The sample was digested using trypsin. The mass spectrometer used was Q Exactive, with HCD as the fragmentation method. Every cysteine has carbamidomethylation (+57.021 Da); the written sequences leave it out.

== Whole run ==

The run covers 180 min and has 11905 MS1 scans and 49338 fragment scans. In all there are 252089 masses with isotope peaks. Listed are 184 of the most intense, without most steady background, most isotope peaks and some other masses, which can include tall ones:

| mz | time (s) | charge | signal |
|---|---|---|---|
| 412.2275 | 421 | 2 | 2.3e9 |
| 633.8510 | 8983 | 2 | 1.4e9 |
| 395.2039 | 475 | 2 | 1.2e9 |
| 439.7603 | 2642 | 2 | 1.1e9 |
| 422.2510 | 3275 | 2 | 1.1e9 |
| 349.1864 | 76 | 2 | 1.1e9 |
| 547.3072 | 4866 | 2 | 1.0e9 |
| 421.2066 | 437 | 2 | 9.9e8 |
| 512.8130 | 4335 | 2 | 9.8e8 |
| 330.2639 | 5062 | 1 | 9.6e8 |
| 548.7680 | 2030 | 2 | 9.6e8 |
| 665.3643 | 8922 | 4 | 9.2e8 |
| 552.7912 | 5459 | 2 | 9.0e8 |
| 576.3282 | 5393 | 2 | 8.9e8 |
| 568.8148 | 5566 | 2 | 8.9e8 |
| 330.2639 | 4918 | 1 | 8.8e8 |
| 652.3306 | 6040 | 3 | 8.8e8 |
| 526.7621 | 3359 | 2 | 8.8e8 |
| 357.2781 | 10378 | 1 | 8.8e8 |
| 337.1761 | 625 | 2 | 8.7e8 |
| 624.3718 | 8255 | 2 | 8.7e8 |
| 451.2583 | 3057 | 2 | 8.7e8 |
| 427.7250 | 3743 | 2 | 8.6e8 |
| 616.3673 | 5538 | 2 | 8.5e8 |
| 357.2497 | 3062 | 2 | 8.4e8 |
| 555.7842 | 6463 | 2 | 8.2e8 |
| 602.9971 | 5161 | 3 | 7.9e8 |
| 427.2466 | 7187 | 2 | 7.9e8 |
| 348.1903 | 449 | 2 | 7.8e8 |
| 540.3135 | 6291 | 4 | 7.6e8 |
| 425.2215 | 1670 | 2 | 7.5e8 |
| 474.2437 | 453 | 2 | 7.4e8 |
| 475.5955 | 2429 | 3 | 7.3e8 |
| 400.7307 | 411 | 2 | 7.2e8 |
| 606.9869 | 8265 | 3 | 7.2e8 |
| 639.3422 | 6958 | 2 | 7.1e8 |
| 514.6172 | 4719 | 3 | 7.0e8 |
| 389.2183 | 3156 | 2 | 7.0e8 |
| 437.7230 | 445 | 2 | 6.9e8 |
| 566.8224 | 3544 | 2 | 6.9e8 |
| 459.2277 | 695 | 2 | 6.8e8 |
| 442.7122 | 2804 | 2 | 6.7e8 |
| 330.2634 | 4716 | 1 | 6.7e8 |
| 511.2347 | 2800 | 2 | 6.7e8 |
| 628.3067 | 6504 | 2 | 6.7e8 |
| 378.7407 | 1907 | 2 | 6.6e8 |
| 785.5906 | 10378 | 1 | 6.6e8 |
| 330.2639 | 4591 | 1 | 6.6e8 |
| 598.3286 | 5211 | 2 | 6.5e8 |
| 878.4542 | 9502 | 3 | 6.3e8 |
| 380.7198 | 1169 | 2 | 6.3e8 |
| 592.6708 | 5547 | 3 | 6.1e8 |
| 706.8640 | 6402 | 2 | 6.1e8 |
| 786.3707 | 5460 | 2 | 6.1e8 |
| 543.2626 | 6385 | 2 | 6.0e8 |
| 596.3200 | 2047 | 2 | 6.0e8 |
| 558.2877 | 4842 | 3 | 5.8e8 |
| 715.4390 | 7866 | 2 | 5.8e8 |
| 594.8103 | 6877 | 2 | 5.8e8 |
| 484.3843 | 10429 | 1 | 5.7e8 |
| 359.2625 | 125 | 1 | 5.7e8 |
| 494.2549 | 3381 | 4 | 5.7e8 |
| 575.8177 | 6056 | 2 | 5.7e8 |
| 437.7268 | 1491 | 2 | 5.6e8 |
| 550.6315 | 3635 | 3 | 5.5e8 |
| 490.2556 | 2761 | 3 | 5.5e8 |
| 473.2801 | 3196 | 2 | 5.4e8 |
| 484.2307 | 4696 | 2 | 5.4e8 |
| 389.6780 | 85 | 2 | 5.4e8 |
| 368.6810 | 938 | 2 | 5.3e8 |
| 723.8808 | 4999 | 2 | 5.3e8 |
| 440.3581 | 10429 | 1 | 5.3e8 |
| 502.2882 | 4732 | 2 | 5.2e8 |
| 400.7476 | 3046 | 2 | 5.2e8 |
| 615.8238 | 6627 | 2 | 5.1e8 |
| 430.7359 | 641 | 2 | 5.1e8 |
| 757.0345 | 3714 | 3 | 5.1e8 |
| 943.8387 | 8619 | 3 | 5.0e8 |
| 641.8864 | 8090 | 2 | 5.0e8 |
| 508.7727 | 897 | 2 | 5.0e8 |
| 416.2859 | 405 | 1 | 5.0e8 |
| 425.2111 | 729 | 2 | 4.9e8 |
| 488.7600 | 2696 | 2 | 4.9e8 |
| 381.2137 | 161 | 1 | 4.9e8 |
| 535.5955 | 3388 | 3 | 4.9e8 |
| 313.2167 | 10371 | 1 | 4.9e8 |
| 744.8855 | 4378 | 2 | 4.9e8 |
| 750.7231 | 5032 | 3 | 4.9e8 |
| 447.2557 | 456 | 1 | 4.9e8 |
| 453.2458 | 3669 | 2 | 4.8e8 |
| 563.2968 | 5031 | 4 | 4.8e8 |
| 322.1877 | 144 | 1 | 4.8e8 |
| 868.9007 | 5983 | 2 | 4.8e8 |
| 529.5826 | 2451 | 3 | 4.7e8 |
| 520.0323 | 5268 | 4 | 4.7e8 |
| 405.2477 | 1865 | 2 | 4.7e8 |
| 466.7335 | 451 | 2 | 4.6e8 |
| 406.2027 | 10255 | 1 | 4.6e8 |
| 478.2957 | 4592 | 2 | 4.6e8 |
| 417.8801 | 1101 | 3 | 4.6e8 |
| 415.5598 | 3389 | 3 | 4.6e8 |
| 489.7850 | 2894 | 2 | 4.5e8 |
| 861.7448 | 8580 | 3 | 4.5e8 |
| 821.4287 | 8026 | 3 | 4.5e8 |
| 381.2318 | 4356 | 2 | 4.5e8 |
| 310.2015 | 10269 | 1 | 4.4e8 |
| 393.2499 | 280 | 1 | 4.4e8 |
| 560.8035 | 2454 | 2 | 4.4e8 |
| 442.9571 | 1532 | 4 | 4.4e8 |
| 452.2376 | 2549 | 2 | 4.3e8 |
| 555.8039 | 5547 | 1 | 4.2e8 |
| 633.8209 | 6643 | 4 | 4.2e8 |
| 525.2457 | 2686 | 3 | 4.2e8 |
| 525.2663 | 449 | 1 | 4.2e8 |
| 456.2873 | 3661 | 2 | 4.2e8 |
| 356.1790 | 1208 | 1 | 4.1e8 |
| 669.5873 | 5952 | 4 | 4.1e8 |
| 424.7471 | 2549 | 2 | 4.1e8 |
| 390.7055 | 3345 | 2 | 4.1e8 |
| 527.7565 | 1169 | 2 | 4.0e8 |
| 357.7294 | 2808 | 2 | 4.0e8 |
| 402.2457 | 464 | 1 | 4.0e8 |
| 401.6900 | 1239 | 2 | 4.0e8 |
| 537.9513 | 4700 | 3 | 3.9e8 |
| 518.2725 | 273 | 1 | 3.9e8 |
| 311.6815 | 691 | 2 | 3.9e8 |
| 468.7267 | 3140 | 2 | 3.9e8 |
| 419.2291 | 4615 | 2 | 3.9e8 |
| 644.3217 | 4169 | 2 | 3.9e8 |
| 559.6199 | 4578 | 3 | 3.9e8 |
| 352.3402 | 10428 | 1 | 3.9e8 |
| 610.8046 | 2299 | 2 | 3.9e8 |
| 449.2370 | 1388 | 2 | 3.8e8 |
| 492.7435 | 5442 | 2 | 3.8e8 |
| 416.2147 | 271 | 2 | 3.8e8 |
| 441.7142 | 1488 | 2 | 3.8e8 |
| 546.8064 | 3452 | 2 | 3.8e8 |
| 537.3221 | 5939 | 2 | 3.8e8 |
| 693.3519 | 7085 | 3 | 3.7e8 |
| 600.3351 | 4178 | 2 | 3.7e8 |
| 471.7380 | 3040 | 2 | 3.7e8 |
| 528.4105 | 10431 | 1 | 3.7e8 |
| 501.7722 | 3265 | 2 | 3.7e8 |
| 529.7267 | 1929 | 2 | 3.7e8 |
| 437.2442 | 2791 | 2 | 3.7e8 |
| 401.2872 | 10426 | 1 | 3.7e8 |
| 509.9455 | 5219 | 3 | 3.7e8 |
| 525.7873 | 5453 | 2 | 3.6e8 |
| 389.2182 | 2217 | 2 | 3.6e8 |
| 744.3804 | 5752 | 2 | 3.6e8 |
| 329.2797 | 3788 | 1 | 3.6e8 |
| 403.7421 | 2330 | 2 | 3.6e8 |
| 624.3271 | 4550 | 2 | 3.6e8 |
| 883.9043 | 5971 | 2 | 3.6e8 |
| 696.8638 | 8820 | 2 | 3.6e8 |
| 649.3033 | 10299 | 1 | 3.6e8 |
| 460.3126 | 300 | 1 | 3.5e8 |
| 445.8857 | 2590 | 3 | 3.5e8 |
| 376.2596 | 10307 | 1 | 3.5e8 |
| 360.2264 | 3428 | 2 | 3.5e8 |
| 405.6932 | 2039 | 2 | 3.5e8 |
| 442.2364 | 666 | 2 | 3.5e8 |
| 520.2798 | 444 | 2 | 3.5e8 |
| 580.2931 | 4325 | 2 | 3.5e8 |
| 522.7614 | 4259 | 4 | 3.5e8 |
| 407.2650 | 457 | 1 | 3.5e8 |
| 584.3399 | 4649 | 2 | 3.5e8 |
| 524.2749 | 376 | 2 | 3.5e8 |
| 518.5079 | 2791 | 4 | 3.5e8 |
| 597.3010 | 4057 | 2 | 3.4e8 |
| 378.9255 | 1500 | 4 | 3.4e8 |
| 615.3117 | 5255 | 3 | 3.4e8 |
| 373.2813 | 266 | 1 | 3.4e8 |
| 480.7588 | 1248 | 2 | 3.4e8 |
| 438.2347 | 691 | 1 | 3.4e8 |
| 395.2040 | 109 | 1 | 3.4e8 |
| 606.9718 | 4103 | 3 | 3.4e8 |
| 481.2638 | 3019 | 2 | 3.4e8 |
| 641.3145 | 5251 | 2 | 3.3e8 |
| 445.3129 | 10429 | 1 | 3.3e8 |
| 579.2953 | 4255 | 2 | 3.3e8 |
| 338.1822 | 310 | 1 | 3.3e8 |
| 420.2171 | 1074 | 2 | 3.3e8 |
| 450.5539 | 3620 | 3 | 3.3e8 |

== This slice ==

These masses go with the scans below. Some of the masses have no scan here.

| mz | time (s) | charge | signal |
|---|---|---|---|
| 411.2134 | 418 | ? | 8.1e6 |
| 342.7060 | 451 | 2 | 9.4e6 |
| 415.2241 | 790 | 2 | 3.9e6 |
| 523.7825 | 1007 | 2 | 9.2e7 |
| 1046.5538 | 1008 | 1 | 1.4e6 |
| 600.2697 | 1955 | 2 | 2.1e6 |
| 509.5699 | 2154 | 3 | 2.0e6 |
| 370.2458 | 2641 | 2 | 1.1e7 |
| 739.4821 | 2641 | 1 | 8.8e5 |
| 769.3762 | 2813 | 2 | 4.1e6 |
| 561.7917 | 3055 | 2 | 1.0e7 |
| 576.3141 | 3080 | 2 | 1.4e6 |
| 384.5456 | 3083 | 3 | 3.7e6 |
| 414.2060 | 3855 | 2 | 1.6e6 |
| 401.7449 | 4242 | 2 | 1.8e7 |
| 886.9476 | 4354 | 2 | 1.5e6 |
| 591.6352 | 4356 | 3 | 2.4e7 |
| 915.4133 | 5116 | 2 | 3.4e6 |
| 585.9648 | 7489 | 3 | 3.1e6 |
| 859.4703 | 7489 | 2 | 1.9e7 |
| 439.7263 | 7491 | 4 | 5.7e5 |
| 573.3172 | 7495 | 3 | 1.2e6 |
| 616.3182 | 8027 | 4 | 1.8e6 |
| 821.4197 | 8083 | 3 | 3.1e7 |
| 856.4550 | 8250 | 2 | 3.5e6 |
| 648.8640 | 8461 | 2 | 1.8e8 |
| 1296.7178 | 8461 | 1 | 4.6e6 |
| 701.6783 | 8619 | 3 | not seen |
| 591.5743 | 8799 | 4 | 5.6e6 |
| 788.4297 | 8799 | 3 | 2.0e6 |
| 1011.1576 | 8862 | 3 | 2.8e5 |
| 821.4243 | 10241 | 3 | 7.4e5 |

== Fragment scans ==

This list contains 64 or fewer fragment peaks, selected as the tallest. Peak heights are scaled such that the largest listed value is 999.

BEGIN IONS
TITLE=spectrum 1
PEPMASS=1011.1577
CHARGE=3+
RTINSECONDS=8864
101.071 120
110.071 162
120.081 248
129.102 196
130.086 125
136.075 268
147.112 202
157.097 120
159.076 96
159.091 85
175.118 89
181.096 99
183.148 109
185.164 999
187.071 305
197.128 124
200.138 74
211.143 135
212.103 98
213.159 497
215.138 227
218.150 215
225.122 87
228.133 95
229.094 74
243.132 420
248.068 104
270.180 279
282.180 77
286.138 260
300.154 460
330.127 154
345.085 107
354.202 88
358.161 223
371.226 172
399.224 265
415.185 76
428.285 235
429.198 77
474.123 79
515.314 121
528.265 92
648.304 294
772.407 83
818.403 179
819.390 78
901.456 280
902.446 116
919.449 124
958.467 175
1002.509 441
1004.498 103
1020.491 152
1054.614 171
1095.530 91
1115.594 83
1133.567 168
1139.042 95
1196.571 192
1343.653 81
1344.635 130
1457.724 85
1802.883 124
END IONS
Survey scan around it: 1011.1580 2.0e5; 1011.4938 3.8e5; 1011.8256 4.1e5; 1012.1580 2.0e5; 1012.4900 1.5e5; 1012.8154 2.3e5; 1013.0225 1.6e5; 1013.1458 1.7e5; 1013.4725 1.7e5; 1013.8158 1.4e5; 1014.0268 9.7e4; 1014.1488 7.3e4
Possible sequences:
1. LVGELEDSCINPTFIFGHPQMMSPLAK (probable, 90%)
Peak identities: [(147.112, "y1"), (218.150, "y2"), (428.285, "y4"), (515.314, "y5"), (1002.509, "y9"), (1343.653, "y12"), (901.456, "y16(2+)"), (958.467, "y17(2+)"), (213.159, "b2"), (270.180, "b3"), (399.224, "b4"), (129.102, "y1-H2O"), (130.086, "y1-NH3"), (200.138, "y2-H2O"), (185.164, "a2"), (371.226, "a4"), (282.180, "int. PLA"), (286.138, "int. VGE"), (300.154, "int. GEL"), (358.161, "int. LED"), (429.198, "int. GELE"), (101.071, "Imm-Q"), (110.071, "Imm-H"), (120.081, "Imm-F")]

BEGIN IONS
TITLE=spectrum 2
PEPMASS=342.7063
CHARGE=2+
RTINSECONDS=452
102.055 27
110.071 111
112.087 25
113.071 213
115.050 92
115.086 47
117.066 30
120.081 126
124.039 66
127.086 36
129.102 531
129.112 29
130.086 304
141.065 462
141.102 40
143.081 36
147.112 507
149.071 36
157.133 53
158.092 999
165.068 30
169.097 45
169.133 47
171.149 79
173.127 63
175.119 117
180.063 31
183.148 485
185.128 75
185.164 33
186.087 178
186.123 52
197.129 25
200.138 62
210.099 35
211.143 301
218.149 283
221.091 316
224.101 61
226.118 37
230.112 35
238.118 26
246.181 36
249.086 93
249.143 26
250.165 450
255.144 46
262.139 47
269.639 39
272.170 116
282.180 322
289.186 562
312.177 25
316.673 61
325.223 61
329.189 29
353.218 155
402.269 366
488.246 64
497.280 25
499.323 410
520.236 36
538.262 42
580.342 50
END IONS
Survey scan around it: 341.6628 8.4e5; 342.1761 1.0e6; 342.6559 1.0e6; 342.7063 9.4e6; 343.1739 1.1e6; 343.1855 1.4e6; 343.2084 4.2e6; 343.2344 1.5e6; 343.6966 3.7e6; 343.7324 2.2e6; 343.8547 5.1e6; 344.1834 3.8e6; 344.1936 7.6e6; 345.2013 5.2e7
Possible sequences:
1. NAPIAAK (confident, 98%)
Peak identities: [(147.112, "y1"), (218.149, "y2"), (289.186, "y3"), (402.269, "y4"), (499.323, "y5"), (250.165, "y5(2+)"), (186.087, "b2"), (129.102, "y1-H2O"), (130.086, "y1-NH3"), (200.138, "y2-H2O"), (158.092, "a2"), (255.144, "a3"), (115.086, "int. AA-CO"), (141.102, "int. AP-CO"), (143.081, "int. AA"), (157.133, "int. IA-CO"), (169.097, "int. AP"), (183.148, "int. PI-CO"), (185.128, "int. IA"), (211.143, "int. PI"), (282.180, "int. API"), (353.218, "int. APIA")]

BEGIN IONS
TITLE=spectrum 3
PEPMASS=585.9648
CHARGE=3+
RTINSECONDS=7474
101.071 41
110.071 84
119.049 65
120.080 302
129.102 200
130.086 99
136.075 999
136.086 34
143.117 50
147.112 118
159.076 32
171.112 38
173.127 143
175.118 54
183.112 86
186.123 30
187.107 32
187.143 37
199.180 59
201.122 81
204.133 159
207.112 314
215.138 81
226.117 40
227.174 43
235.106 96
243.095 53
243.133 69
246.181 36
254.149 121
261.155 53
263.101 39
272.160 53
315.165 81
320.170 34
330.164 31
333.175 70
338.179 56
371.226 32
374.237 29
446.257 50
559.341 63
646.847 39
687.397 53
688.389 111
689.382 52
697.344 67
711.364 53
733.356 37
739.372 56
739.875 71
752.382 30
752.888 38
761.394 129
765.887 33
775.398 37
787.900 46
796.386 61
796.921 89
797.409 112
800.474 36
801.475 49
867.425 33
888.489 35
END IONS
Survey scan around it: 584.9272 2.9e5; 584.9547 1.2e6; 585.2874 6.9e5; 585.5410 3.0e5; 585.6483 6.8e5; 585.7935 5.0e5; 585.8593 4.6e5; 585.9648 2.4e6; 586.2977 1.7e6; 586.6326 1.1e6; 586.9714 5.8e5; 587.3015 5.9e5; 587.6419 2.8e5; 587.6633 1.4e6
Possible sequences:
1. YATENIIPVTLELGGK with a calcium ion in place of two protons (+37.947 Da); the site is not settled (possible, 40%)
2. anything else (possible, 60%)
Peak identities: [(147.112, "y1"), (204.133, "y2"), (261.155, "y3"), (374.237, "y4"), (761.394, "y14(2+)"), (796.921, "y15(2+)"), (235.106, "b2"), (129.102, "y1-H2O"), (130.086, "y1-NH3"), (186.123, "y2-H2O"), (187.107, "y2-NH3"), (752.382, "y14-H2O(2+)"), (752.888, "y14-NH3(2+)"), (787.900, "y15-H2O(2+)"), (207.112, "a2"), (143.117, "int. LG-CO"), (171.112, "int. LG"), (173.127, "int. VT-CO"), (183.112, "int. VT-H2O"), (187.143, "int. TL-CO"), (199.180, "int. II-CO"), (201.122, "int. VT"), (215.138, "int. TL"), (227.174, "int. II"), (243.133, "int. LE"), (136.075, "Imm-Y")]

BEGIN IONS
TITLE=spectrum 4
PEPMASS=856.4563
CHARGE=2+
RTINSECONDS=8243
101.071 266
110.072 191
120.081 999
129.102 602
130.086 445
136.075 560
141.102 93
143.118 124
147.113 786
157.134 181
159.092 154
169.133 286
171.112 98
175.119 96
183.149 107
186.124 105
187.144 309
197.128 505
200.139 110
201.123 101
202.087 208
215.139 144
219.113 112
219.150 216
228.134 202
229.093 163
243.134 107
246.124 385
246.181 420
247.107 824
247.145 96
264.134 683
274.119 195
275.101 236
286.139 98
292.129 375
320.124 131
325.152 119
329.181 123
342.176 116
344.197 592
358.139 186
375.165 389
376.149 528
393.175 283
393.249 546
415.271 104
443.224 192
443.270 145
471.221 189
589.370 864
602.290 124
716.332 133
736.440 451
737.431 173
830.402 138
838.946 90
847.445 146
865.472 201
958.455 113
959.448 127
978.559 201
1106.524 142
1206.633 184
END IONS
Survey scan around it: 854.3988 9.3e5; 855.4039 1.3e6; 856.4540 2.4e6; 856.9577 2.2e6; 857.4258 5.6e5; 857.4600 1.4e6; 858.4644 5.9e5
Possible sequences:
1. QYTLNNLEFPVFVK (confident, 99%)
Peak identities: [(147.113, "y1"), (246.181, "y2"), (393.249, "y3"), (589.370, "y5"), (736.440, "y6"), (865.472, "y7"), (978.559, "y8"), (1206.633, "y10"), (292.129, "b2"), (393.175, "b3"), (129.102, "y1-H2O"), (130.086, "y1-NH3"), (274.119, "b2-H2O"), (275.101, "b2-NH3"), (375.165, "b3-H2O"), (376.149, "b3-NH3"), (602.290, "b5-H2O"), (716.332, "b6-H2O"), (830.402, "b7-NH3"), (958.455, "b8-H2O"), (959.448, "b8-NH3"), (1106.524, "b9-NH3"), (101.071, "a1"), (264.134, "a2"), (169.133, "int. PV-CO"), (187.144, "int. TL-CO"), (197.128, "int. PV"), (200.139, "int. LN-CO"), (215.139, "int. TL"), (219.150, "int. VF-CO"), (228.134, "int. LN"), (229.093, "int. NN"), (243.134, "int. LE"), (247.145, "int. VF"), (329.181, "int. TLN"), (342.176, "int. LNN"), (344.197, "int. FPV"), (443.224, "int. TLNN"), (471.221, "int. NNLE"), (120.081, "Imm-F"), (136.075, "Imm-Y")]

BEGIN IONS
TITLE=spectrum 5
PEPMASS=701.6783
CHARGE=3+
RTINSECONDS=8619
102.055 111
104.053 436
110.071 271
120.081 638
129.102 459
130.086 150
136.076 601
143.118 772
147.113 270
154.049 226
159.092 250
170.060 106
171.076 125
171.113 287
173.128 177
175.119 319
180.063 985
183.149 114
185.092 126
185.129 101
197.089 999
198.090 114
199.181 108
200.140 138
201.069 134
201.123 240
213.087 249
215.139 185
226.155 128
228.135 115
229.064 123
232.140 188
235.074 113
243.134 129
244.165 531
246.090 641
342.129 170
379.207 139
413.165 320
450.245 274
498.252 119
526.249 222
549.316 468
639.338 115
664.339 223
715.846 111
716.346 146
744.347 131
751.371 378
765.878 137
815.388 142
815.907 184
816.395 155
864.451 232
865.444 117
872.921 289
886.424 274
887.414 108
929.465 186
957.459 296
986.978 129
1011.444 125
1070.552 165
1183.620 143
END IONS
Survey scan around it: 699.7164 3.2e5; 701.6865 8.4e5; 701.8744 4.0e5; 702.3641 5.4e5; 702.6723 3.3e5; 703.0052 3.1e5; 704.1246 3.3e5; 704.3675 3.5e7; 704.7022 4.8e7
Possible sequences:
1. MNLNTVTGSAVELSDVAFGR, carrying a sodium ion in place of a proton (+21.982 Da) at an undetermined site (probable, 90%)
Peak identities: [(175.119, "y1"), (232.140, "y2"), (379.207, "y3"), (450.245, "y4"), (549.316, "y5"), (664.339, "y6"), (751.371, "y7"), (864.451, "y8"), (715.846, "y14(2+)"), (815.907, "y16(2+)"), (872.921, "y17(2+)"), (929.465, "y18(2+)"), (246.090, "b2"), (229.064, "b2-NH3"), (104.053, "Imm-M"), (120.081, "Imm-F"), (716.346, "y14(2+)+i")]

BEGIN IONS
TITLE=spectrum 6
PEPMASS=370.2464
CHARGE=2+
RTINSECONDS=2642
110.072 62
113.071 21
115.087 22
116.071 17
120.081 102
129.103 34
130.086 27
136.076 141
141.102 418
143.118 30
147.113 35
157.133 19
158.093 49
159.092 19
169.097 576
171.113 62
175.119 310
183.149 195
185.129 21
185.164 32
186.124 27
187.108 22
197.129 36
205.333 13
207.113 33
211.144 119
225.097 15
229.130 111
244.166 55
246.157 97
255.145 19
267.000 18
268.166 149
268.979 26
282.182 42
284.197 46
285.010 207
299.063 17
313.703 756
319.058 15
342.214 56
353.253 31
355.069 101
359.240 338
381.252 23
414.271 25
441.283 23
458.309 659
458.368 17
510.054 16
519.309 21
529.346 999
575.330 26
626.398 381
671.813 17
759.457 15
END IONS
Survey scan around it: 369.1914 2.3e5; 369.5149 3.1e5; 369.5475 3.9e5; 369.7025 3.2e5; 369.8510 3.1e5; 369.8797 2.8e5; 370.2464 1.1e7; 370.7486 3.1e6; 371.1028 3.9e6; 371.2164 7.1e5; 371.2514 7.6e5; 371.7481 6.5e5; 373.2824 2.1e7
Possible sequences:
1. LPAVIAR (confident, 99%)
Peak identities: [(175.119, "y1"), (246.157, "y2"), (359.240, "y3"), (458.309, "y4"), (529.346, "y5"), (626.398, "y6"), (313.703, "y6(2+)"), (211.144, "b2"), (282.182, "b3"), (381.252, "b4"), (158.093, "y1-NH3"), (229.130, "y2-NH3"), (342.214, "y3-NH3"), (441.283, "y4-NH3"), (183.149, "a2"), (353.253, "a4"), (141.102, "int. PA-CO"), (143.118, "int. AV-CO"), (157.133, "int. IA-CO"), (169.097, "int. PA"), (171.113, "int. AV"), (185.129, "int. IA"), (268.166, "int. PAV"), (284.197, "int. AVI")]

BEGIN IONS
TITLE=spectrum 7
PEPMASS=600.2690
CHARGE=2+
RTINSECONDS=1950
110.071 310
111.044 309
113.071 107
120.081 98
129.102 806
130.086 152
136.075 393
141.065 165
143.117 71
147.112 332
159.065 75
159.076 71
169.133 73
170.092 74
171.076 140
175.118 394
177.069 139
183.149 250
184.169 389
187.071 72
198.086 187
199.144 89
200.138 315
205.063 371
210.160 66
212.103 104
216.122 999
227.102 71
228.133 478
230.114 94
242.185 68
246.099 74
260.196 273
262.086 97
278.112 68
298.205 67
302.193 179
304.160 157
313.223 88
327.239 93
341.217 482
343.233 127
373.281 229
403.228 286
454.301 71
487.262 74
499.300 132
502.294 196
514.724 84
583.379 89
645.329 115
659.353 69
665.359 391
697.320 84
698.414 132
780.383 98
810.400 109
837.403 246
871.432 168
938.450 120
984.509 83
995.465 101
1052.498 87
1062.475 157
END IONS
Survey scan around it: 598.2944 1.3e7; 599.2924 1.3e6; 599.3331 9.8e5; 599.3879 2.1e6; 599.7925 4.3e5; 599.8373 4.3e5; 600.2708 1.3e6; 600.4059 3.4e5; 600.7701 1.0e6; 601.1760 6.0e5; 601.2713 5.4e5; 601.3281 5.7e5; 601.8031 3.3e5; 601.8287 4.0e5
Possible sequences:
1. M[Oxidation]GGTGDYVVER (confident, 99%)
Peak identities: [(175.118, "y1"), (304.160, "y2"), (403.228, "y3"), (502.294, "y4"), (665.359, "y5"), (780.383, "y6"), (837.403, "y7"), (938.450, "y8"), (995.465, "y9"), (1052.498, "y10"), (205.063, "b2"), (262.086, "b3"), (141.065, "b2-CH4SO"), (198.086, "b3-CH4SO"), (177.069, "a2"), (136.075, "Imm-Y")]

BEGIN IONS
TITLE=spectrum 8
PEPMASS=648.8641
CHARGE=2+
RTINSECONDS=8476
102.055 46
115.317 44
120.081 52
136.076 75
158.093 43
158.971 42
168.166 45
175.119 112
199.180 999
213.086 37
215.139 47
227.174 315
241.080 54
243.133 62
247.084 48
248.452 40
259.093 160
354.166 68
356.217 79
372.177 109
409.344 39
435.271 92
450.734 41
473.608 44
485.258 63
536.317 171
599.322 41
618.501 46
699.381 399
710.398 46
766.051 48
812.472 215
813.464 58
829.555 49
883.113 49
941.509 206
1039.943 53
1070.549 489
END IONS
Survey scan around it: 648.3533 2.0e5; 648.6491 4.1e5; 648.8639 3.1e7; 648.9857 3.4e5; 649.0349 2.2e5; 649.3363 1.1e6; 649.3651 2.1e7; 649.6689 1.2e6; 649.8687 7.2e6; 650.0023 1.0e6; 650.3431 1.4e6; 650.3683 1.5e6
Possible sequences:
1. LIEEIYTFLR (confident, 99%)
Peak identities: [(175.119, "y1"), (435.271, "y3"), (536.317, "y4"), (699.381, "y5"), (812.472, "y6"), (941.509, "y7"), (1070.549, "y8"), (227.174, "b2"), (356.217, "b3"), (485.258, "b4"), (158.093, "y1-NH3"), (199.180, "a2"), (215.139, "int. IE-CO"), (241.080, "int. EE-H2O"), (243.133, "int. IE"), (259.093, "int. EE"), (354.166, "int. IEE-H2O"), (372.177, "int. IEE"), (102.055, "Imm-E"), (120.081, "Imm-F"), (136.076, "Imm-Y")]

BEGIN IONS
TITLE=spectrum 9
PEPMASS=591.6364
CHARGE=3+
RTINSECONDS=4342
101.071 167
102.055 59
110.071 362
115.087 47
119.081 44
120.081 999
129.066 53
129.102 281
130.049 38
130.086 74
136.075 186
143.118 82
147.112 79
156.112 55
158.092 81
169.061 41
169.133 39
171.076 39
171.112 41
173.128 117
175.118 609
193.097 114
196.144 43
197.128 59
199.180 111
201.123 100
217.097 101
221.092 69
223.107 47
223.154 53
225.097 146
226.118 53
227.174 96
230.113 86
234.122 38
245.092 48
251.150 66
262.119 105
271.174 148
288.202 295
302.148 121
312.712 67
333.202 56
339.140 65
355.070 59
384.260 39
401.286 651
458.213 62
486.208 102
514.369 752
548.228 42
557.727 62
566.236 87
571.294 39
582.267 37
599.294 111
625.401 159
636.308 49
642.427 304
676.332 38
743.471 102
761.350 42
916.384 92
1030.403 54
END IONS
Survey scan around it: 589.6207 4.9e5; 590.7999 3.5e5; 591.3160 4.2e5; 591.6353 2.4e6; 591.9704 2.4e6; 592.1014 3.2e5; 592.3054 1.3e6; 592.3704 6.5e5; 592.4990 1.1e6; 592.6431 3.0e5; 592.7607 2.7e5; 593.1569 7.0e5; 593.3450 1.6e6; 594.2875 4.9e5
Possible sequences:
1. FNSHLSDDNTQIIIR (confident, 99%)
Peak identities: [(175.118, "y1"), (288.202, "y2"), (401.286, "y3"), (514.369, "y4"), (642.427, "y5"), (743.471, "y6"), (262.119, "b2"), (486.208, "b4"), (599.294, "b5"), (916.384, "b8"), (566.236, "b10(2+)"), (158.092, "y1-NH3"), (271.174, "y2-NH3"), (384.260, "y3-NH3"), (625.401, "y5-NH3"), (245.092, "b2-NH3"), (582.267, "b5-NH3"), (557.727, "b10-NH3(2+)"), (234.122, "a2"), (458.213, "a4"), (571.294, "a5"), (173.128, "int. LS-CO"), (199.180, "int. II-CO"), (201.123, "int. LS"), (223.154, "int. HL-CO"), (225.097, "int. SH"), (227.174, "int. II"), (230.113, "int. TQ"), (251.150, "int. HL"), (339.140, "int. NSH"), (101.071, "Imm-Q"), (110.071, "Imm-H"), (120.081, "Imm-F")]

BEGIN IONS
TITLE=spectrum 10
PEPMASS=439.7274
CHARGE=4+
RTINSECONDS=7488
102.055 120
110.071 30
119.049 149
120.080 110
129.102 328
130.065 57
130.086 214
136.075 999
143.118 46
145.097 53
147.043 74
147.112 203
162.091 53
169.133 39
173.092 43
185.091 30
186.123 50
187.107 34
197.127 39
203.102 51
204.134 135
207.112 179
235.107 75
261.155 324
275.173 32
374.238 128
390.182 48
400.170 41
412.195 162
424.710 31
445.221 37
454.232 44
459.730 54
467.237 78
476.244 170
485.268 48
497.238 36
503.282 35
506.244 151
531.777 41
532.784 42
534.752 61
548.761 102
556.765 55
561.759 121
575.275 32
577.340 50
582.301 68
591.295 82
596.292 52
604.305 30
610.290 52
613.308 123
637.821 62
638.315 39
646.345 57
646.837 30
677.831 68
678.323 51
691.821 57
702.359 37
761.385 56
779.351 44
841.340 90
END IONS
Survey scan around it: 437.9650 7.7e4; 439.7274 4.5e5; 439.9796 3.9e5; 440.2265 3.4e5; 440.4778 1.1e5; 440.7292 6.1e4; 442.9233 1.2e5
Possible sequences:
1. YATENIIPVTLELGGK with a potassium ion in place of a proton (+37.956 Da) (unlocalised) (probable, 90%)
Peak identities: [(147.112, "y1"), (204.134, "y2"), (261.155, "y3"), (374.238, "y4"), (476.244, "y9(2+)"), (532.784, "y10(2+)"), (235.107, "b2"), (129.102, "y1-H2O"), (130.086, "y1-NH3"), (186.123, "y2-H2O"), (187.107, "y2-NH3"), (467.237, "y9-H2O(2+)"), (702.359, "y13-NH3(2+)"), (207.112, "a2"), (145.097, "int. AT-CO"), (169.133, "int. PV-CO"), (173.092, "int. AT"), (197.127, "int. PV"), (102.055, "Imm-E"), (136.075, "Imm-Y")]

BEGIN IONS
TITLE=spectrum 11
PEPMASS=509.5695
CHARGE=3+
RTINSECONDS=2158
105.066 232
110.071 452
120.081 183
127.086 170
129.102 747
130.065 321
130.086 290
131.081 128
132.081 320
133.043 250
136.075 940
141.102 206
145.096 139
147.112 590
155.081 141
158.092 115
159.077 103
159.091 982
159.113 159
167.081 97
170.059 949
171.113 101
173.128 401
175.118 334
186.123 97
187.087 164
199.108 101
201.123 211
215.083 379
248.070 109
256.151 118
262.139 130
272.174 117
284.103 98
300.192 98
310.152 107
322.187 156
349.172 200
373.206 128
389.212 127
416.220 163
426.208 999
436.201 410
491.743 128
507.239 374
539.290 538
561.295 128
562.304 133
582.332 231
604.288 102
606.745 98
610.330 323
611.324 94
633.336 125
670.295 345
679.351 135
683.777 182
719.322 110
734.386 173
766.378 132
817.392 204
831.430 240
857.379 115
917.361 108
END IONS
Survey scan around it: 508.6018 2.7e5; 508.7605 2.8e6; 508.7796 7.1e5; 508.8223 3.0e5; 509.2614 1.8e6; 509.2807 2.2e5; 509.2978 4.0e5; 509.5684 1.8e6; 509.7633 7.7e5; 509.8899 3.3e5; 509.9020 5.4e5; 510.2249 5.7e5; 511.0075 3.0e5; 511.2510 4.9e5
Possible sequences:
1. RPGDIASCYASSDK (confident, 99%)
Peak identities: [(147.112, "y1"), (262.139, "y2"), (349.172, "y3"), (436.201, "y4"), (507.239, "y5"), (670.295, "y6"), (917.361, "y8"), (426.208, "b4"), (539.290, "b5"), (610.330, "b6"), (129.102, "y1-H2O"), (130.086, "y1-NH3"), (679.351, "b7-H2O"), (582.332, "a6"), (133.043, "Imm-C(cam)"), (136.075, "Imm-Y")]

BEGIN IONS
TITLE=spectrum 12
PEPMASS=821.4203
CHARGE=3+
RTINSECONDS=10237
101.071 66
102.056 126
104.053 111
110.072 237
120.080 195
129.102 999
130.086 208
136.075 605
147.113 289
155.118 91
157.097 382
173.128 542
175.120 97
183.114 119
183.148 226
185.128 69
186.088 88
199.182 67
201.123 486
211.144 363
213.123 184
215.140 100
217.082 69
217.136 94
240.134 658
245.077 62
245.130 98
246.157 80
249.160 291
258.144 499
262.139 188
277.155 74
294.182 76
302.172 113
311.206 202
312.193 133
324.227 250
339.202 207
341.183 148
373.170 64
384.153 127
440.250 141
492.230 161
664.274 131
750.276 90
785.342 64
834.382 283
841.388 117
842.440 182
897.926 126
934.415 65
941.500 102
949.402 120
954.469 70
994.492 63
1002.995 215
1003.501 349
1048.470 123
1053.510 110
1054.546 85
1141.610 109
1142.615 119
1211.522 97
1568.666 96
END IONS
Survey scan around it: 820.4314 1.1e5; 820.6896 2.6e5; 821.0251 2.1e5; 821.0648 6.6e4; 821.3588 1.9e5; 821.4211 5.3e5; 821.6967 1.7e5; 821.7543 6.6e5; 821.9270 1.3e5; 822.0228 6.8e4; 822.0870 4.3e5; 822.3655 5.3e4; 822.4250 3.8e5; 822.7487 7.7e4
Possible sequences:
1. GVTVTPLLLGYHYVDGIGDTEDK (confident, 99%)
Peak identities: [(147.113, "y1"), (262.139, "y2"), (492.230, "y4"), (664.274, "y6"), (834.382, "y8"), (949.402, "y9"), (1048.470, "y10"), (1211.522, "y11"), (1568.666, "y14"), (841.388, "y15(2+)"), (897.926, "y16(2+)"), (954.469, "y17(2+)"), (1002.995, "y18(2+)"), (1053.510, "y19(2+)"), (157.097, "b2"), (258.144, "b3"), (130.086, "y1-NH3"), (373.170, "y3-H2O"), (994.492, "y18-NH3(2+)"), (240.134, "b3-H2O"), (339.202, "b4-H2O"), (440.250, "b5-H2O"), (129.102, "a2"), (173.128, "int. VT-CO"), (183.114, "int. VT-H2O"), (183.148, "int. PL-CO"), (201.123, "int. VT"), (211.144, "int. PL"), (217.082, "int. DT"), (245.077, "int. ED"), (294.182, "int. TPL-H2O"), (302.172, "int. TVT"), (312.193, "int. TPL"), (324.227, "int. PLL"), (102.056, "Imm-E"), (110.072, "Imm-H"), (136.075, "Imm-Y"), (1003.501, "y18(2+)+i")]

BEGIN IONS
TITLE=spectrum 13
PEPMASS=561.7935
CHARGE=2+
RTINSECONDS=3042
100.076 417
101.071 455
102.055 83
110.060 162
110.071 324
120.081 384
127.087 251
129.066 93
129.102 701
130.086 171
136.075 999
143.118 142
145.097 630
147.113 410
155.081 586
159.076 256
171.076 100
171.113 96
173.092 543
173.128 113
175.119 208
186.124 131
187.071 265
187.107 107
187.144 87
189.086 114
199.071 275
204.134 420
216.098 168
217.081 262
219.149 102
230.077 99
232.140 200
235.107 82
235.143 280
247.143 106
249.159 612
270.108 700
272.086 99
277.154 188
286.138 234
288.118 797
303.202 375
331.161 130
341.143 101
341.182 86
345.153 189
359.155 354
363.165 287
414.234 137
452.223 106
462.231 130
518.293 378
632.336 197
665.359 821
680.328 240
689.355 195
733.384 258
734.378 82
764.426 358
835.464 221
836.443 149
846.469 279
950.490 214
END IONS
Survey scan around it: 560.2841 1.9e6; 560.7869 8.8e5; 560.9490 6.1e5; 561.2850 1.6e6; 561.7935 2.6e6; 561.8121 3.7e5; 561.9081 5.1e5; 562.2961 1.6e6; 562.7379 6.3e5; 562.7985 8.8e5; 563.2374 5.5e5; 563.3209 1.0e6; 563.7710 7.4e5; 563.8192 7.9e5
Possible sequences:
1. ATDAVFSQVGK (confident, 99%)
Peak identities: [(147.113, "y1"), (204.134, "y2"), (303.202, "y3"), (518.293, "y5"), (665.359, "y6"), (764.426, "y7"), (835.464, "y8"), (950.490, "y9"), (173.092, "b2"), (288.118, "b3"), (359.155, "b4"), (129.102, "y1-H2O"), (130.086, "y1-NH3"), (186.124, "y2-H2O"), (187.107, "y2-NH3"), (414.234, "y4-NH3"), (155.081, "b2-H2O"), (270.108, "b3-H2O"), (341.143, "b4-H2O"), (145.097, "a2"), (331.161, "a4"), (143.118, "int. AV-CO"), (159.076, "int. DA-CO"), (171.113, "int. AV"), (187.071, "int. DA"), (189.086, "int. TD-CO"), (199.071, "int. TD-H2O"), (216.098, "int. SQ"), (217.081, "int. TD"), (219.149, "int. VF-CO"), (235.107, "int. FS"), (247.143, "int. VF"), (286.138, "int. DAV"), (345.153, "int. FSQ-H2O"), (363.165, "int. FSQ"), (462.231, "int. VFSQ"), (101.071, "Imm-Q"), (120.081, "Imm-F")]

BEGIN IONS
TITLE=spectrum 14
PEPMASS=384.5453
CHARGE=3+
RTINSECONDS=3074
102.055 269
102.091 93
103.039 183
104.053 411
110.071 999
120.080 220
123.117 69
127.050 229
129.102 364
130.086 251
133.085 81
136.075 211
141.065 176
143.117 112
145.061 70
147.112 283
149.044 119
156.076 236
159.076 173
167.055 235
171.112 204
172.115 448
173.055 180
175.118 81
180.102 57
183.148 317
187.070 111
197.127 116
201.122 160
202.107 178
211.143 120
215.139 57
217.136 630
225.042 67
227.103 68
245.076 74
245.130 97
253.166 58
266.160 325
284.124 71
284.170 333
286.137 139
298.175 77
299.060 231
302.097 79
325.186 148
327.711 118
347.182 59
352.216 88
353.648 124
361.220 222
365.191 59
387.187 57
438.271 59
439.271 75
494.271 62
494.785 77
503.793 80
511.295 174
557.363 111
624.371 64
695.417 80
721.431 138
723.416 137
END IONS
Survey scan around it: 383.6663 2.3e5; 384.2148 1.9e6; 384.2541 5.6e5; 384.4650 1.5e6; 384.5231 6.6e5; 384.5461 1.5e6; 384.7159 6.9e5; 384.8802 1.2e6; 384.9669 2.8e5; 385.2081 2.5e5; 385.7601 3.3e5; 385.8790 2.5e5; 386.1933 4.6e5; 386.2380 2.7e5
Possible sequences:
1. [Acetyl]-M[Oxidation]IGAPINIHK (probable, 85%)
2. anything else (unlikely, 15%)
Peak identities: [(147.112, "y1"), (284.170, "y2"), (511.295, "y4"), (721.431, "y6"), (361.220, "y6(2+)"), (129.102, "y1-H2O"), (130.086, "y1-NH3"), (266.160, "y2-H2O"), (494.271, "y4-NH3"), (325.186, "int. PIN"), (365.191, "int. NIH"), (438.271, "int. PINI"), (104.053, "Imm-M"), (110.071, "Imm-H")]

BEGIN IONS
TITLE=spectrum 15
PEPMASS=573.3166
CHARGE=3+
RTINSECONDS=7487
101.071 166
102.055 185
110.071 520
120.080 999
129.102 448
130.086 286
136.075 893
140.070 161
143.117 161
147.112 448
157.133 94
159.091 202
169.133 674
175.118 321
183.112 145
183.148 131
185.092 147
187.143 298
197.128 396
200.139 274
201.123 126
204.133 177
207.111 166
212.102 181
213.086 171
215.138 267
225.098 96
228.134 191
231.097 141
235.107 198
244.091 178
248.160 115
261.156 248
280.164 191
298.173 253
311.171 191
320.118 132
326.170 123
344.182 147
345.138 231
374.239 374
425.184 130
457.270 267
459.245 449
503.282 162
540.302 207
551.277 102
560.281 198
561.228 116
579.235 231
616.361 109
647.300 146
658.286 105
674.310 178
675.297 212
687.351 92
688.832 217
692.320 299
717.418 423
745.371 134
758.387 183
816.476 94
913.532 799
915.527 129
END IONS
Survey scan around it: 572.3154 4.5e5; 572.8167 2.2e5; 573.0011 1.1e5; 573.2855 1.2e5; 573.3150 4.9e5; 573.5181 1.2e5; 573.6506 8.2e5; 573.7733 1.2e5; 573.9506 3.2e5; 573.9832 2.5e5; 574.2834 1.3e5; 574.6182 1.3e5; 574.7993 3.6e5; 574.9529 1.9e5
Relative to scan 10, this peptide measures about 37.95 Da lighter. Recurring here: that scan's b2, y1, y2, y3 and y4. Shifted by that mass, divided by the ion's charge: scan 10's y9(2+) to 457.270.
Possible sequences:
1. YATENIIPVTLELGGK (confident, 99%)
Peak identities: [(147.112, "y1"), (204.133, "y2"), (261.156, "y3"), (374.239, "y4"), (503.282, "y5"), (616.361, "y6"), (717.418, "y7"), (816.476, "y8"), (913.532, "y9"), (457.270, "y9(2+)"), (235.107, "b2"), (579.235, "b5"), (692.320, "b6"), (129.102, "y1-H2O"), (130.086, "y1-NH3"), (561.228, "b5-H2O"), (674.310, "b6-H2O"), (675.297, "b6-NH3"), (207.111, "a2"), (228.134, "int. LGG"), (280.164, "int. PVT-H2O"), (298.173, "int. PVT"), (326.170, "int. TLE-H2O"), (344.182, "int. TLE"), (345.138, "int. TEN"), (540.302, "int. PVTLE"), (102.055, "Imm-E"), (136.075, "Imm-Y")]

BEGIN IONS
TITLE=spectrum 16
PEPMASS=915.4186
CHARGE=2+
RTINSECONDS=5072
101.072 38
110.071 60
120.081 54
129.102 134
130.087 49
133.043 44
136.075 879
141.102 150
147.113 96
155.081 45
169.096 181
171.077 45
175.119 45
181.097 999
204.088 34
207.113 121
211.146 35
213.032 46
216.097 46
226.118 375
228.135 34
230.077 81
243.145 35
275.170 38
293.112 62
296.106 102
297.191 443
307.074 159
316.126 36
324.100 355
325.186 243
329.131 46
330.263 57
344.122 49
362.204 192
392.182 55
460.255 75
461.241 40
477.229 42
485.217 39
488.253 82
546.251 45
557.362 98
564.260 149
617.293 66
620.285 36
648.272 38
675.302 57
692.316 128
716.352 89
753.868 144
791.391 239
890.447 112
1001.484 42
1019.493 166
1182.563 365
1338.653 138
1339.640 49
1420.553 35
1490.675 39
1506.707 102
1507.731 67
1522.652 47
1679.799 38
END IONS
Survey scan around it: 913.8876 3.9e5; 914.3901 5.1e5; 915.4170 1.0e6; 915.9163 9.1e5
Possible sequences:
1. YCPAGVYEVVQSDSGAK (confident, 99%)
Peak identities: [(147.113, "y1"), (275.170, "y3"), (362.204, "y4"), (477.229, "y5"), (564.260, "y6"), (692.316, "y7"), (791.391, "y8"), (890.447, "y9"), (1019.493, "y10"), (1182.563, "y11"), (1338.653, "y13"), (753.868, "y15(2+)"), (324.100, "b2"), (648.272, "b6"), (129.102, "y1-H2O"), (130.087, "y1-NH3"), (546.251, "y6-H2O"), (675.302, "y7-NH3"), (1001.484, "y10-H2O"), (296.106, "a2"), (620.285, "a6"), (141.102, "int. PA-CO"), (169.096, "int. PA"), (216.097, "int. QS"), (226.118, "int. PAG"), (228.135, "int. VQ"), (293.112, "int. YE"), (325.186, "int. PAGV"), (392.182, "int. VYE"), (617.293, "int. PAGVYE"), (101.072, "Imm-Q"), (133.043, "Imm-C(cam)"), (136.075, "Imm-Y")]

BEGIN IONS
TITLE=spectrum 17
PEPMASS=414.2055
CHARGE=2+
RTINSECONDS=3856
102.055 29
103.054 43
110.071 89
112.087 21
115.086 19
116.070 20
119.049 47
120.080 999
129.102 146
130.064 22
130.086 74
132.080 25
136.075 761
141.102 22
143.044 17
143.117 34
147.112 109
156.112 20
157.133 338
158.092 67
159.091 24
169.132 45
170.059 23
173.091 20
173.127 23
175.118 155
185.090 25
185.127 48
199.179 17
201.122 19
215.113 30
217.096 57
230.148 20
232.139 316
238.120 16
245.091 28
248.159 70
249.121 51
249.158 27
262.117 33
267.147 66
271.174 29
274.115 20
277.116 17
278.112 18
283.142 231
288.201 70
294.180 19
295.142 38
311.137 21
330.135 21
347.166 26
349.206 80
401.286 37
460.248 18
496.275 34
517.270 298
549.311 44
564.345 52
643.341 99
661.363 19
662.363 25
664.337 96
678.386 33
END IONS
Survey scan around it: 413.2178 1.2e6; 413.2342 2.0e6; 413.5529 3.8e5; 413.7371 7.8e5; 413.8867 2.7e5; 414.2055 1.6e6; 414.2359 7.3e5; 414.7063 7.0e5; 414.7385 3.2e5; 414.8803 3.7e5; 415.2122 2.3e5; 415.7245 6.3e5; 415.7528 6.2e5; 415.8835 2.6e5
Possible sequences:
1. YFGIDGR (confident, 99%)
Peak identities: [(175.118, "y1"), (232.139, "y2"), (347.166, "y3"), (460.248, "y4"), (517.270, "y5"), (664.337, "y6"), (311.137, "b2"), (158.092, "y1-NH3"), (215.113, "y2-NH3"), (283.142, "a2"), (112.087, "Imm-R-NH3"), (120.080, "Imm-F"), (136.075, "Imm-Y")]

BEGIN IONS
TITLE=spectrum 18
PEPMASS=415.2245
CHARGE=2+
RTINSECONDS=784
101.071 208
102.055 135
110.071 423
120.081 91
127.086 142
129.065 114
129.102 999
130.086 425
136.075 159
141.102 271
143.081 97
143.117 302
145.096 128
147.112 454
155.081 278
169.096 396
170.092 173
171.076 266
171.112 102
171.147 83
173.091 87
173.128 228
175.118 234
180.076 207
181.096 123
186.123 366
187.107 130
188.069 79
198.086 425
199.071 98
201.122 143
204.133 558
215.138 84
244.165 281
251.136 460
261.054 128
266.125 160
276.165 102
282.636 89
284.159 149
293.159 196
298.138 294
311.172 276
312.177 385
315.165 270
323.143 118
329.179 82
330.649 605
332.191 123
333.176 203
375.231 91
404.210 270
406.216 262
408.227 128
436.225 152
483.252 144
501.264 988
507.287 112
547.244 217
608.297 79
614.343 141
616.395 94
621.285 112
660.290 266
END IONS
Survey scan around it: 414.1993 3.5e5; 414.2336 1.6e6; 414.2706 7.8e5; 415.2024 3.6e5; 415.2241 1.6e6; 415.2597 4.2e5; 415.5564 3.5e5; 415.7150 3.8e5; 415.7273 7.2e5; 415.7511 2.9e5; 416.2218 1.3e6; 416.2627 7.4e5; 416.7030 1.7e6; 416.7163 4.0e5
Possible sequences:
1. QSIPAEGK (confident, 99%)
Peak identities: [(147.112, "y1"), (204.133, "y2"), (333.176, "y3"), (404.210, "y4"), (501.264, "y5"), (251.136, "y5(2+)"), (614.343, "y6"), (329.179, "b3"), (129.102, "y1-H2O"), (130.086, "y1-NH3"), (186.123, "y2-H2O"), (187.107, "y2-NH3"), (315.165, "y3-H2O"), (483.252, "y5-H2O"), (198.086, "b2-H2O"), (199.071, "b2-NH3"), (311.172, "b3-H2O"), (408.227, "b4-H2O"), (608.297, "b6-H2O"), (101.071, "a1"), (406.216, "prec-H2O(2+)"), (298.138, "int. PAE"), (102.055, "Imm-E")]

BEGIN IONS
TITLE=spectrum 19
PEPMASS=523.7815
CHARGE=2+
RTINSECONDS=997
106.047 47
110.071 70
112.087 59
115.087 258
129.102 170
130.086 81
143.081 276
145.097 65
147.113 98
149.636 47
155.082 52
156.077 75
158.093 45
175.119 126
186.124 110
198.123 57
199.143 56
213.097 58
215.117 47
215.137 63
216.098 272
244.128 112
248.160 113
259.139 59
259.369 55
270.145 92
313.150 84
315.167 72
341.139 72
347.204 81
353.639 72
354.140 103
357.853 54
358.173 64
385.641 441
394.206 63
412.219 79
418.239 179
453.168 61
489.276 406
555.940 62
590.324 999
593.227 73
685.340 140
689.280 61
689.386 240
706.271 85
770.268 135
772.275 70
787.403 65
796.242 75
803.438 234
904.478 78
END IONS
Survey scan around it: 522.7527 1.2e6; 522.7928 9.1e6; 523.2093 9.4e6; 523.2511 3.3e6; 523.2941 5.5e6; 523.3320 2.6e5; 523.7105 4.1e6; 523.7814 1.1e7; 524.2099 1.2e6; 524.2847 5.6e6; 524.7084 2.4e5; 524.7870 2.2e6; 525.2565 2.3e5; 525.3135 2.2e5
Possible sequences:
1. AATNVTAAATR (confident, 99%)
Peak identities: [(175.119, "y1"), (347.204, "y3"), (418.239, "y4"), (489.276, "y5"), (590.324, "y6"), (689.386, "y7"), (803.438, "y8"), (904.478, "y9"), (143.081, "b2"), (244.128, "b3"), (358.173, "b4"), (158.093, "y1-NH3"), (259.139, "y2-NH3"), (115.087, "a2"), (216.098, "int. TN"), (315.167, "int. TNV"), (112.087, "Imm-R-NH3")]

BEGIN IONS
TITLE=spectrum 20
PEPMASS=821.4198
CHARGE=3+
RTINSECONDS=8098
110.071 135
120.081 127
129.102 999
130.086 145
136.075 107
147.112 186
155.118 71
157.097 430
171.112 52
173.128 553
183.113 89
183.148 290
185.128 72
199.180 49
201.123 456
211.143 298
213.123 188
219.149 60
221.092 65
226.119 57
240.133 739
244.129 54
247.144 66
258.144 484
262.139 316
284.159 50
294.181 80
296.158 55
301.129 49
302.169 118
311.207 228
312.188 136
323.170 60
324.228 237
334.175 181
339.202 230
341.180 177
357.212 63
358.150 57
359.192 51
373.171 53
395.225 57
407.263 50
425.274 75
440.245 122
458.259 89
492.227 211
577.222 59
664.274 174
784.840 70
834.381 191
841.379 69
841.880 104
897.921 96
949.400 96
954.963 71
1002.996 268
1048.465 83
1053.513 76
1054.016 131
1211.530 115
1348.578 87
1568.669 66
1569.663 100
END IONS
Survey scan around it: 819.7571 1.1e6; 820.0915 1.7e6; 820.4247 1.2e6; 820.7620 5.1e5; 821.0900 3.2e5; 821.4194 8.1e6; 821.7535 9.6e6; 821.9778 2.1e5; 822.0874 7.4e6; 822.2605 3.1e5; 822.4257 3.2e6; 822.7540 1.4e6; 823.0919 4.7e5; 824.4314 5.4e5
The same precursor as scan 12, but 36 min earlier. Shared peaks include that scan's y9, y10, y11, y14, y15(2+), y16(2+), y18(2+) and y19(2+).
Possible sequences:
1. GVTVTPLLLGYHYVDGIGDTEDK (confident, 99%)
Peak identities: [(147.112, "y1"), (262.139, "y2"), (492.227, "y4"), (664.274, "y6"), (834.381, "y8"), (949.400, "y9"), (1048.465, "y10"), (1211.530, "y11"), (1348.578, "y12"), (1568.669, "y14"), (784.840, "y14(2+)"), (841.379, "y15(2+)"), (897.921, "y16(2+)"), (1002.996, "y18(2+)"), (1053.513, "y19(2+)"), (157.097, "b2"), (258.144, "b3"), (357.212, "b4"), (458.259, "b5"), (130.086, "y1-NH3"), (244.129, "y2-H2O"), (373.171, "y3-H2O"), (240.133, "b3-H2O"), (339.202, "b4-H2O"), (440.245, "b5-H2O"), (129.102, "a2"), (171.112, "int. LG"), (173.128, "int. VT-CO"), (183.113, "int. VT-H2O"), (183.148, "int. PL-CO"), (201.123, "int. VT"), (211.143, "int. PL"), (221.092, "int. GY"), (284.159, "int. TVT-H2O"), (294.181, "int. TPL-H2O"), (301.129, "int. YH"), (302.169, "int. TVT"), (312.188, "int. TPL"), (324.228, "int. PLL"), (334.175, "int. LGY"), (358.150, "int. GYH"), (425.274, "int. TPLL"), (110.071, "Imm-H"), (136.075, "Imm-Y"), (841.880, "y15(2+)+i"), (1054.016, "y19(2+)+i"), (1569.663, "y14+i")]

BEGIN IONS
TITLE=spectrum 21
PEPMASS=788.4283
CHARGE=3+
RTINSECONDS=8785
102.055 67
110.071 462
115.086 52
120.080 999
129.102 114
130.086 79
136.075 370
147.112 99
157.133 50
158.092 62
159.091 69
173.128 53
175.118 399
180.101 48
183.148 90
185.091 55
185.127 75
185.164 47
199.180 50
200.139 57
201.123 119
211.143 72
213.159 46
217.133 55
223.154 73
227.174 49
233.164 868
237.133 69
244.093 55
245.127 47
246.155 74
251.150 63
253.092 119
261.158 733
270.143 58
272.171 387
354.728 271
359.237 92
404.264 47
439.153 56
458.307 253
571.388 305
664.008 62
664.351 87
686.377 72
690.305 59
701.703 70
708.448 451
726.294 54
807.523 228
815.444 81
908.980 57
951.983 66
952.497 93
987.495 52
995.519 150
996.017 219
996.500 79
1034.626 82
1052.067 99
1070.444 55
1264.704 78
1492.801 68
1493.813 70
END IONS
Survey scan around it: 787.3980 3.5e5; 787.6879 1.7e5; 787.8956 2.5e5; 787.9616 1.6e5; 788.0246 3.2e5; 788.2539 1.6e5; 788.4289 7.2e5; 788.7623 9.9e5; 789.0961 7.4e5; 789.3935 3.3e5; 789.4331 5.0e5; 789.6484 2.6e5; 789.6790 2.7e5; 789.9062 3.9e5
Possible sequences:
1. IFISSGEHDLTENIVHIVLAR (confident, 99%)
Peak identities: [(175.118, "y1"), (246.155, "y2"), (359.237, "y3"), (458.307, "y4"), (571.388, "y5"), (708.448, "y6"), (354.728, "y6(2+)"), (807.523, "y7"), (404.264, "y7(2+)"), (815.444, "y14(2+)"), (995.519, "y18(2+)"), (1052.067, "y19(2+)"), (701.703, "y19(3+)"), (261.158, "b2"), (158.092, "y1-NH3"), (233.164, "a2"), (157.133, "int. LA-CO"), (173.128, "int. IS-CO"), (185.127, "int. LA"), (185.164, "int. IV-CO"), (201.123, "int. IS"), (213.159, "int. IV"), (223.154, "int. HI-CO"), (237.133, "int. VH"), (244.093, "int. EN"), (251.150, "int. HI"), (253.092, "int. HD"), (439.153, "int. GEHD"), (102.055, "Imm-E"), (110.071, "Imm-H"), (120.080, "Imm-F"), (996.017, "y18(2+)+i")]

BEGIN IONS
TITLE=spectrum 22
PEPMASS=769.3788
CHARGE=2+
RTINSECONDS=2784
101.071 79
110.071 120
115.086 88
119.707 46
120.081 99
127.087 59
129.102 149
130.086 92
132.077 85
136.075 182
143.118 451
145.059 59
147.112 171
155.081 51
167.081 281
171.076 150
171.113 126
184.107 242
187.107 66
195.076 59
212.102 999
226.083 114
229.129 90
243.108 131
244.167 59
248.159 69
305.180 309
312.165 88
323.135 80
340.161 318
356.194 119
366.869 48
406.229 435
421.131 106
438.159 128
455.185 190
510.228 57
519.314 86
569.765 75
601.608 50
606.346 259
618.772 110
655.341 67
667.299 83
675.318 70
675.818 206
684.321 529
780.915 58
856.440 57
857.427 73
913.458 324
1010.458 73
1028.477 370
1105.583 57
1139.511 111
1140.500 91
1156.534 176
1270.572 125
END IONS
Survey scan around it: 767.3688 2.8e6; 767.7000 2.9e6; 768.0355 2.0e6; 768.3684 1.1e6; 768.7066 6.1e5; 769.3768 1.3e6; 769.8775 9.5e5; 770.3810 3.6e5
Possible sequences:
1. AVPNQDGSYSITGTK (confident, 99%)
Peak identities: [(147.112, "y1"), (248.159, "y2"), (305.180, "y3"), (406.229, "y4"), (519.314, "y5"), (606.346, "y6"), (856.440, "y8"), (913.458, "y9"), (1028.477, "y10"), (1156.534, "y11"), (1270.572, "y12"), (684.321, "y13(2+)"), (171.113, "b2"), (129.102, "y1-H2O"), (130.086, "y1-NH3"), (1139.511, "y11-NH3"), (569.765, "y11-H2O(2+)"), (675.318, "y13-H2O(2+)"), (675.818, "y13-NH3(2+)"), (143.118, "a2"), (145.059, "int. GS"), (184.107, "int. PN-CO"), (212.102, "int. PN"), (243.108, "int. NQ"), (340.161, "int. PNQ"), (455.185, "int. PNQD"), (101.071, "Imm-Q"), (136.075, "Imm-Y")]

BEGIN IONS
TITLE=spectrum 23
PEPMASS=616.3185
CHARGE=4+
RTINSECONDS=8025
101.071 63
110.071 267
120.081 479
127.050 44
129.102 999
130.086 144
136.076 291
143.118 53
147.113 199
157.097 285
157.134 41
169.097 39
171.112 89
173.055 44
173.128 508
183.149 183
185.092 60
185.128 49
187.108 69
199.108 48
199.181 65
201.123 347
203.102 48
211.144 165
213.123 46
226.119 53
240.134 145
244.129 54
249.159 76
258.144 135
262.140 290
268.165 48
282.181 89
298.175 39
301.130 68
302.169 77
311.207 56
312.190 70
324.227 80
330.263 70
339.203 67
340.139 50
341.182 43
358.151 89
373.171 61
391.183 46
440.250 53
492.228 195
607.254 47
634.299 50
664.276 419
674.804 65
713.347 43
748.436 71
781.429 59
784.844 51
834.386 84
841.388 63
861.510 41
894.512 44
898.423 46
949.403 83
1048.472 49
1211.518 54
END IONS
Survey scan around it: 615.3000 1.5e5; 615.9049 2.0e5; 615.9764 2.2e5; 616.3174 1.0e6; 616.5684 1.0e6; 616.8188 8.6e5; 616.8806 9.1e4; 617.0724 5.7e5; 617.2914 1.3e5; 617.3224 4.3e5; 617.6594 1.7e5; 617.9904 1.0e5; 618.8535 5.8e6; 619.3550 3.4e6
Same neutral mass as scan 12, at another charge, but 37 min earlier. Recurring here: scan 12's y1, y2, y4, y6, y8, y9, y10 and y15(2+).
Possible sequences:
1. GVTVTPLLLGYHYVDGIGDTEDK (confident, 99%)
Peak identities: [(147.113, "y1"), (262.140, "y2"), (391.183, "y3"), (492.228, "y4"), (607.254, "y5"), (664.276, "y6"), (834.386, "y8"), (949.403, "y9"), (1048.472, "y10"), (674.804, "y12(2+)"), (784.844, "y14(2+)"), (841.388, "y15(2+)"), (157.097, "b2"), (258.144, "b3"), (130.086, "y1-NH3"), (244.129, "y2-H2O"), (373.171, "y3-H2O"), (240.134, "b3-H2O"), (339.203, "b4-H2O"), (440.250, "b5-H2O"), (129.102, "a2"), (143.118, "int. LG-CO"), (171.112, "int. LG"), (173.055, "int. DG"), (173.128, "int. VT-CO"), (183.149, "int. PL-CO"), (199.108, "int. TP"), (201.123, "int. VT"), (211.144, "int. PL"), (298.175, "int. VTP"), (301.130, "int. YH"), (302.169, "int. TVT"), (312.190, "int. TPL"), (324.227, "int. PLL"), (358.151, "int. GYH"), (110.071, "Imm-H"), (136.076, "Imm-Y")]

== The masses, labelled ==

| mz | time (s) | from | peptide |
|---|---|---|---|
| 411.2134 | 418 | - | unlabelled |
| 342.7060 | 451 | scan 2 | NAPIAAK |
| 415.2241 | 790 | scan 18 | QSIPAEGK |
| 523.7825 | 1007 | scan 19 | AATNVTAAATR |
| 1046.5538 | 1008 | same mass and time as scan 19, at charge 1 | AATNVTAAATR |
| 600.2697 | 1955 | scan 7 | M[Oxidation]GGTGDYVVER |
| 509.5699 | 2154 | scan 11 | RPGDIASCYASSDK |
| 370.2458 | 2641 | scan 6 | LPAVIAR |
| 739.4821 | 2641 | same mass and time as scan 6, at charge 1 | LPAVIAR |
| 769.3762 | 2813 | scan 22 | AVPNQDGSYSITGTK |
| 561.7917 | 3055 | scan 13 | ATDAVFSQVGK |
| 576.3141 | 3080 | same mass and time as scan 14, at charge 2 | [Acetyl]-M[Oxidation]IGAPINIHK |
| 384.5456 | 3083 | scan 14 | [Acetyl]-M[Oxidation]IGAPINIHK |
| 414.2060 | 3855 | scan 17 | YFGIDGR |
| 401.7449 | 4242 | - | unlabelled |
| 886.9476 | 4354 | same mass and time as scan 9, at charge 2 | FNSHLSDDNTQIIIR |
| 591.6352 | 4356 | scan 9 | FNSHLSDDNTQIIIR |
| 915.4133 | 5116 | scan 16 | YCPAGVYEVVQSDSGAK |
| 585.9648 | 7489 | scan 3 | YATENIIPVTLELGGK, carrying a calcium ion in place of two protons (+37.947 Da) at an undetermined site (only a guess) |
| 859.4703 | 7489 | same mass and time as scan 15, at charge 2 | YATENIIPVTLELGGK |
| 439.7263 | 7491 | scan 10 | YATENIIPVTLELGGK + a potassium ion in place of a proton (+37.956 Da) (site open) |
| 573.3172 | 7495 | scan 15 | YATENIIPVTLELGGK |
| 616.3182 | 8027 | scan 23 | GVTVTPLLLGYHYVDGIGDTEDK |
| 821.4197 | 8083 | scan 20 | GVTVTPLLLGYHYVDGIGDTEDK |
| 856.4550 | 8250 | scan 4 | QYTLNNLEFPVFVK |
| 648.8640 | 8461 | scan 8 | LIEEIYTFLR |
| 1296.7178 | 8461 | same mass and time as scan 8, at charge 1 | LIEEIYTFLR |
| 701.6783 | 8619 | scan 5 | MNLNTVTGSAVELSDVAFGR with a sodium ion in place of a proton (+21.982 Da); the site is not settled |
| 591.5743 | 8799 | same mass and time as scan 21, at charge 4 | IFISSGEHDLTENIVHIVLAR |
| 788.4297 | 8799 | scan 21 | IFISSGEHDLTENIVHIVLAR |
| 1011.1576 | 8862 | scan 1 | LVGELEDSCINPTFIFGHPQMMSPLAK |
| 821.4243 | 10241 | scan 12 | GVTVTPLLLGYHYVDGIGDTEDK |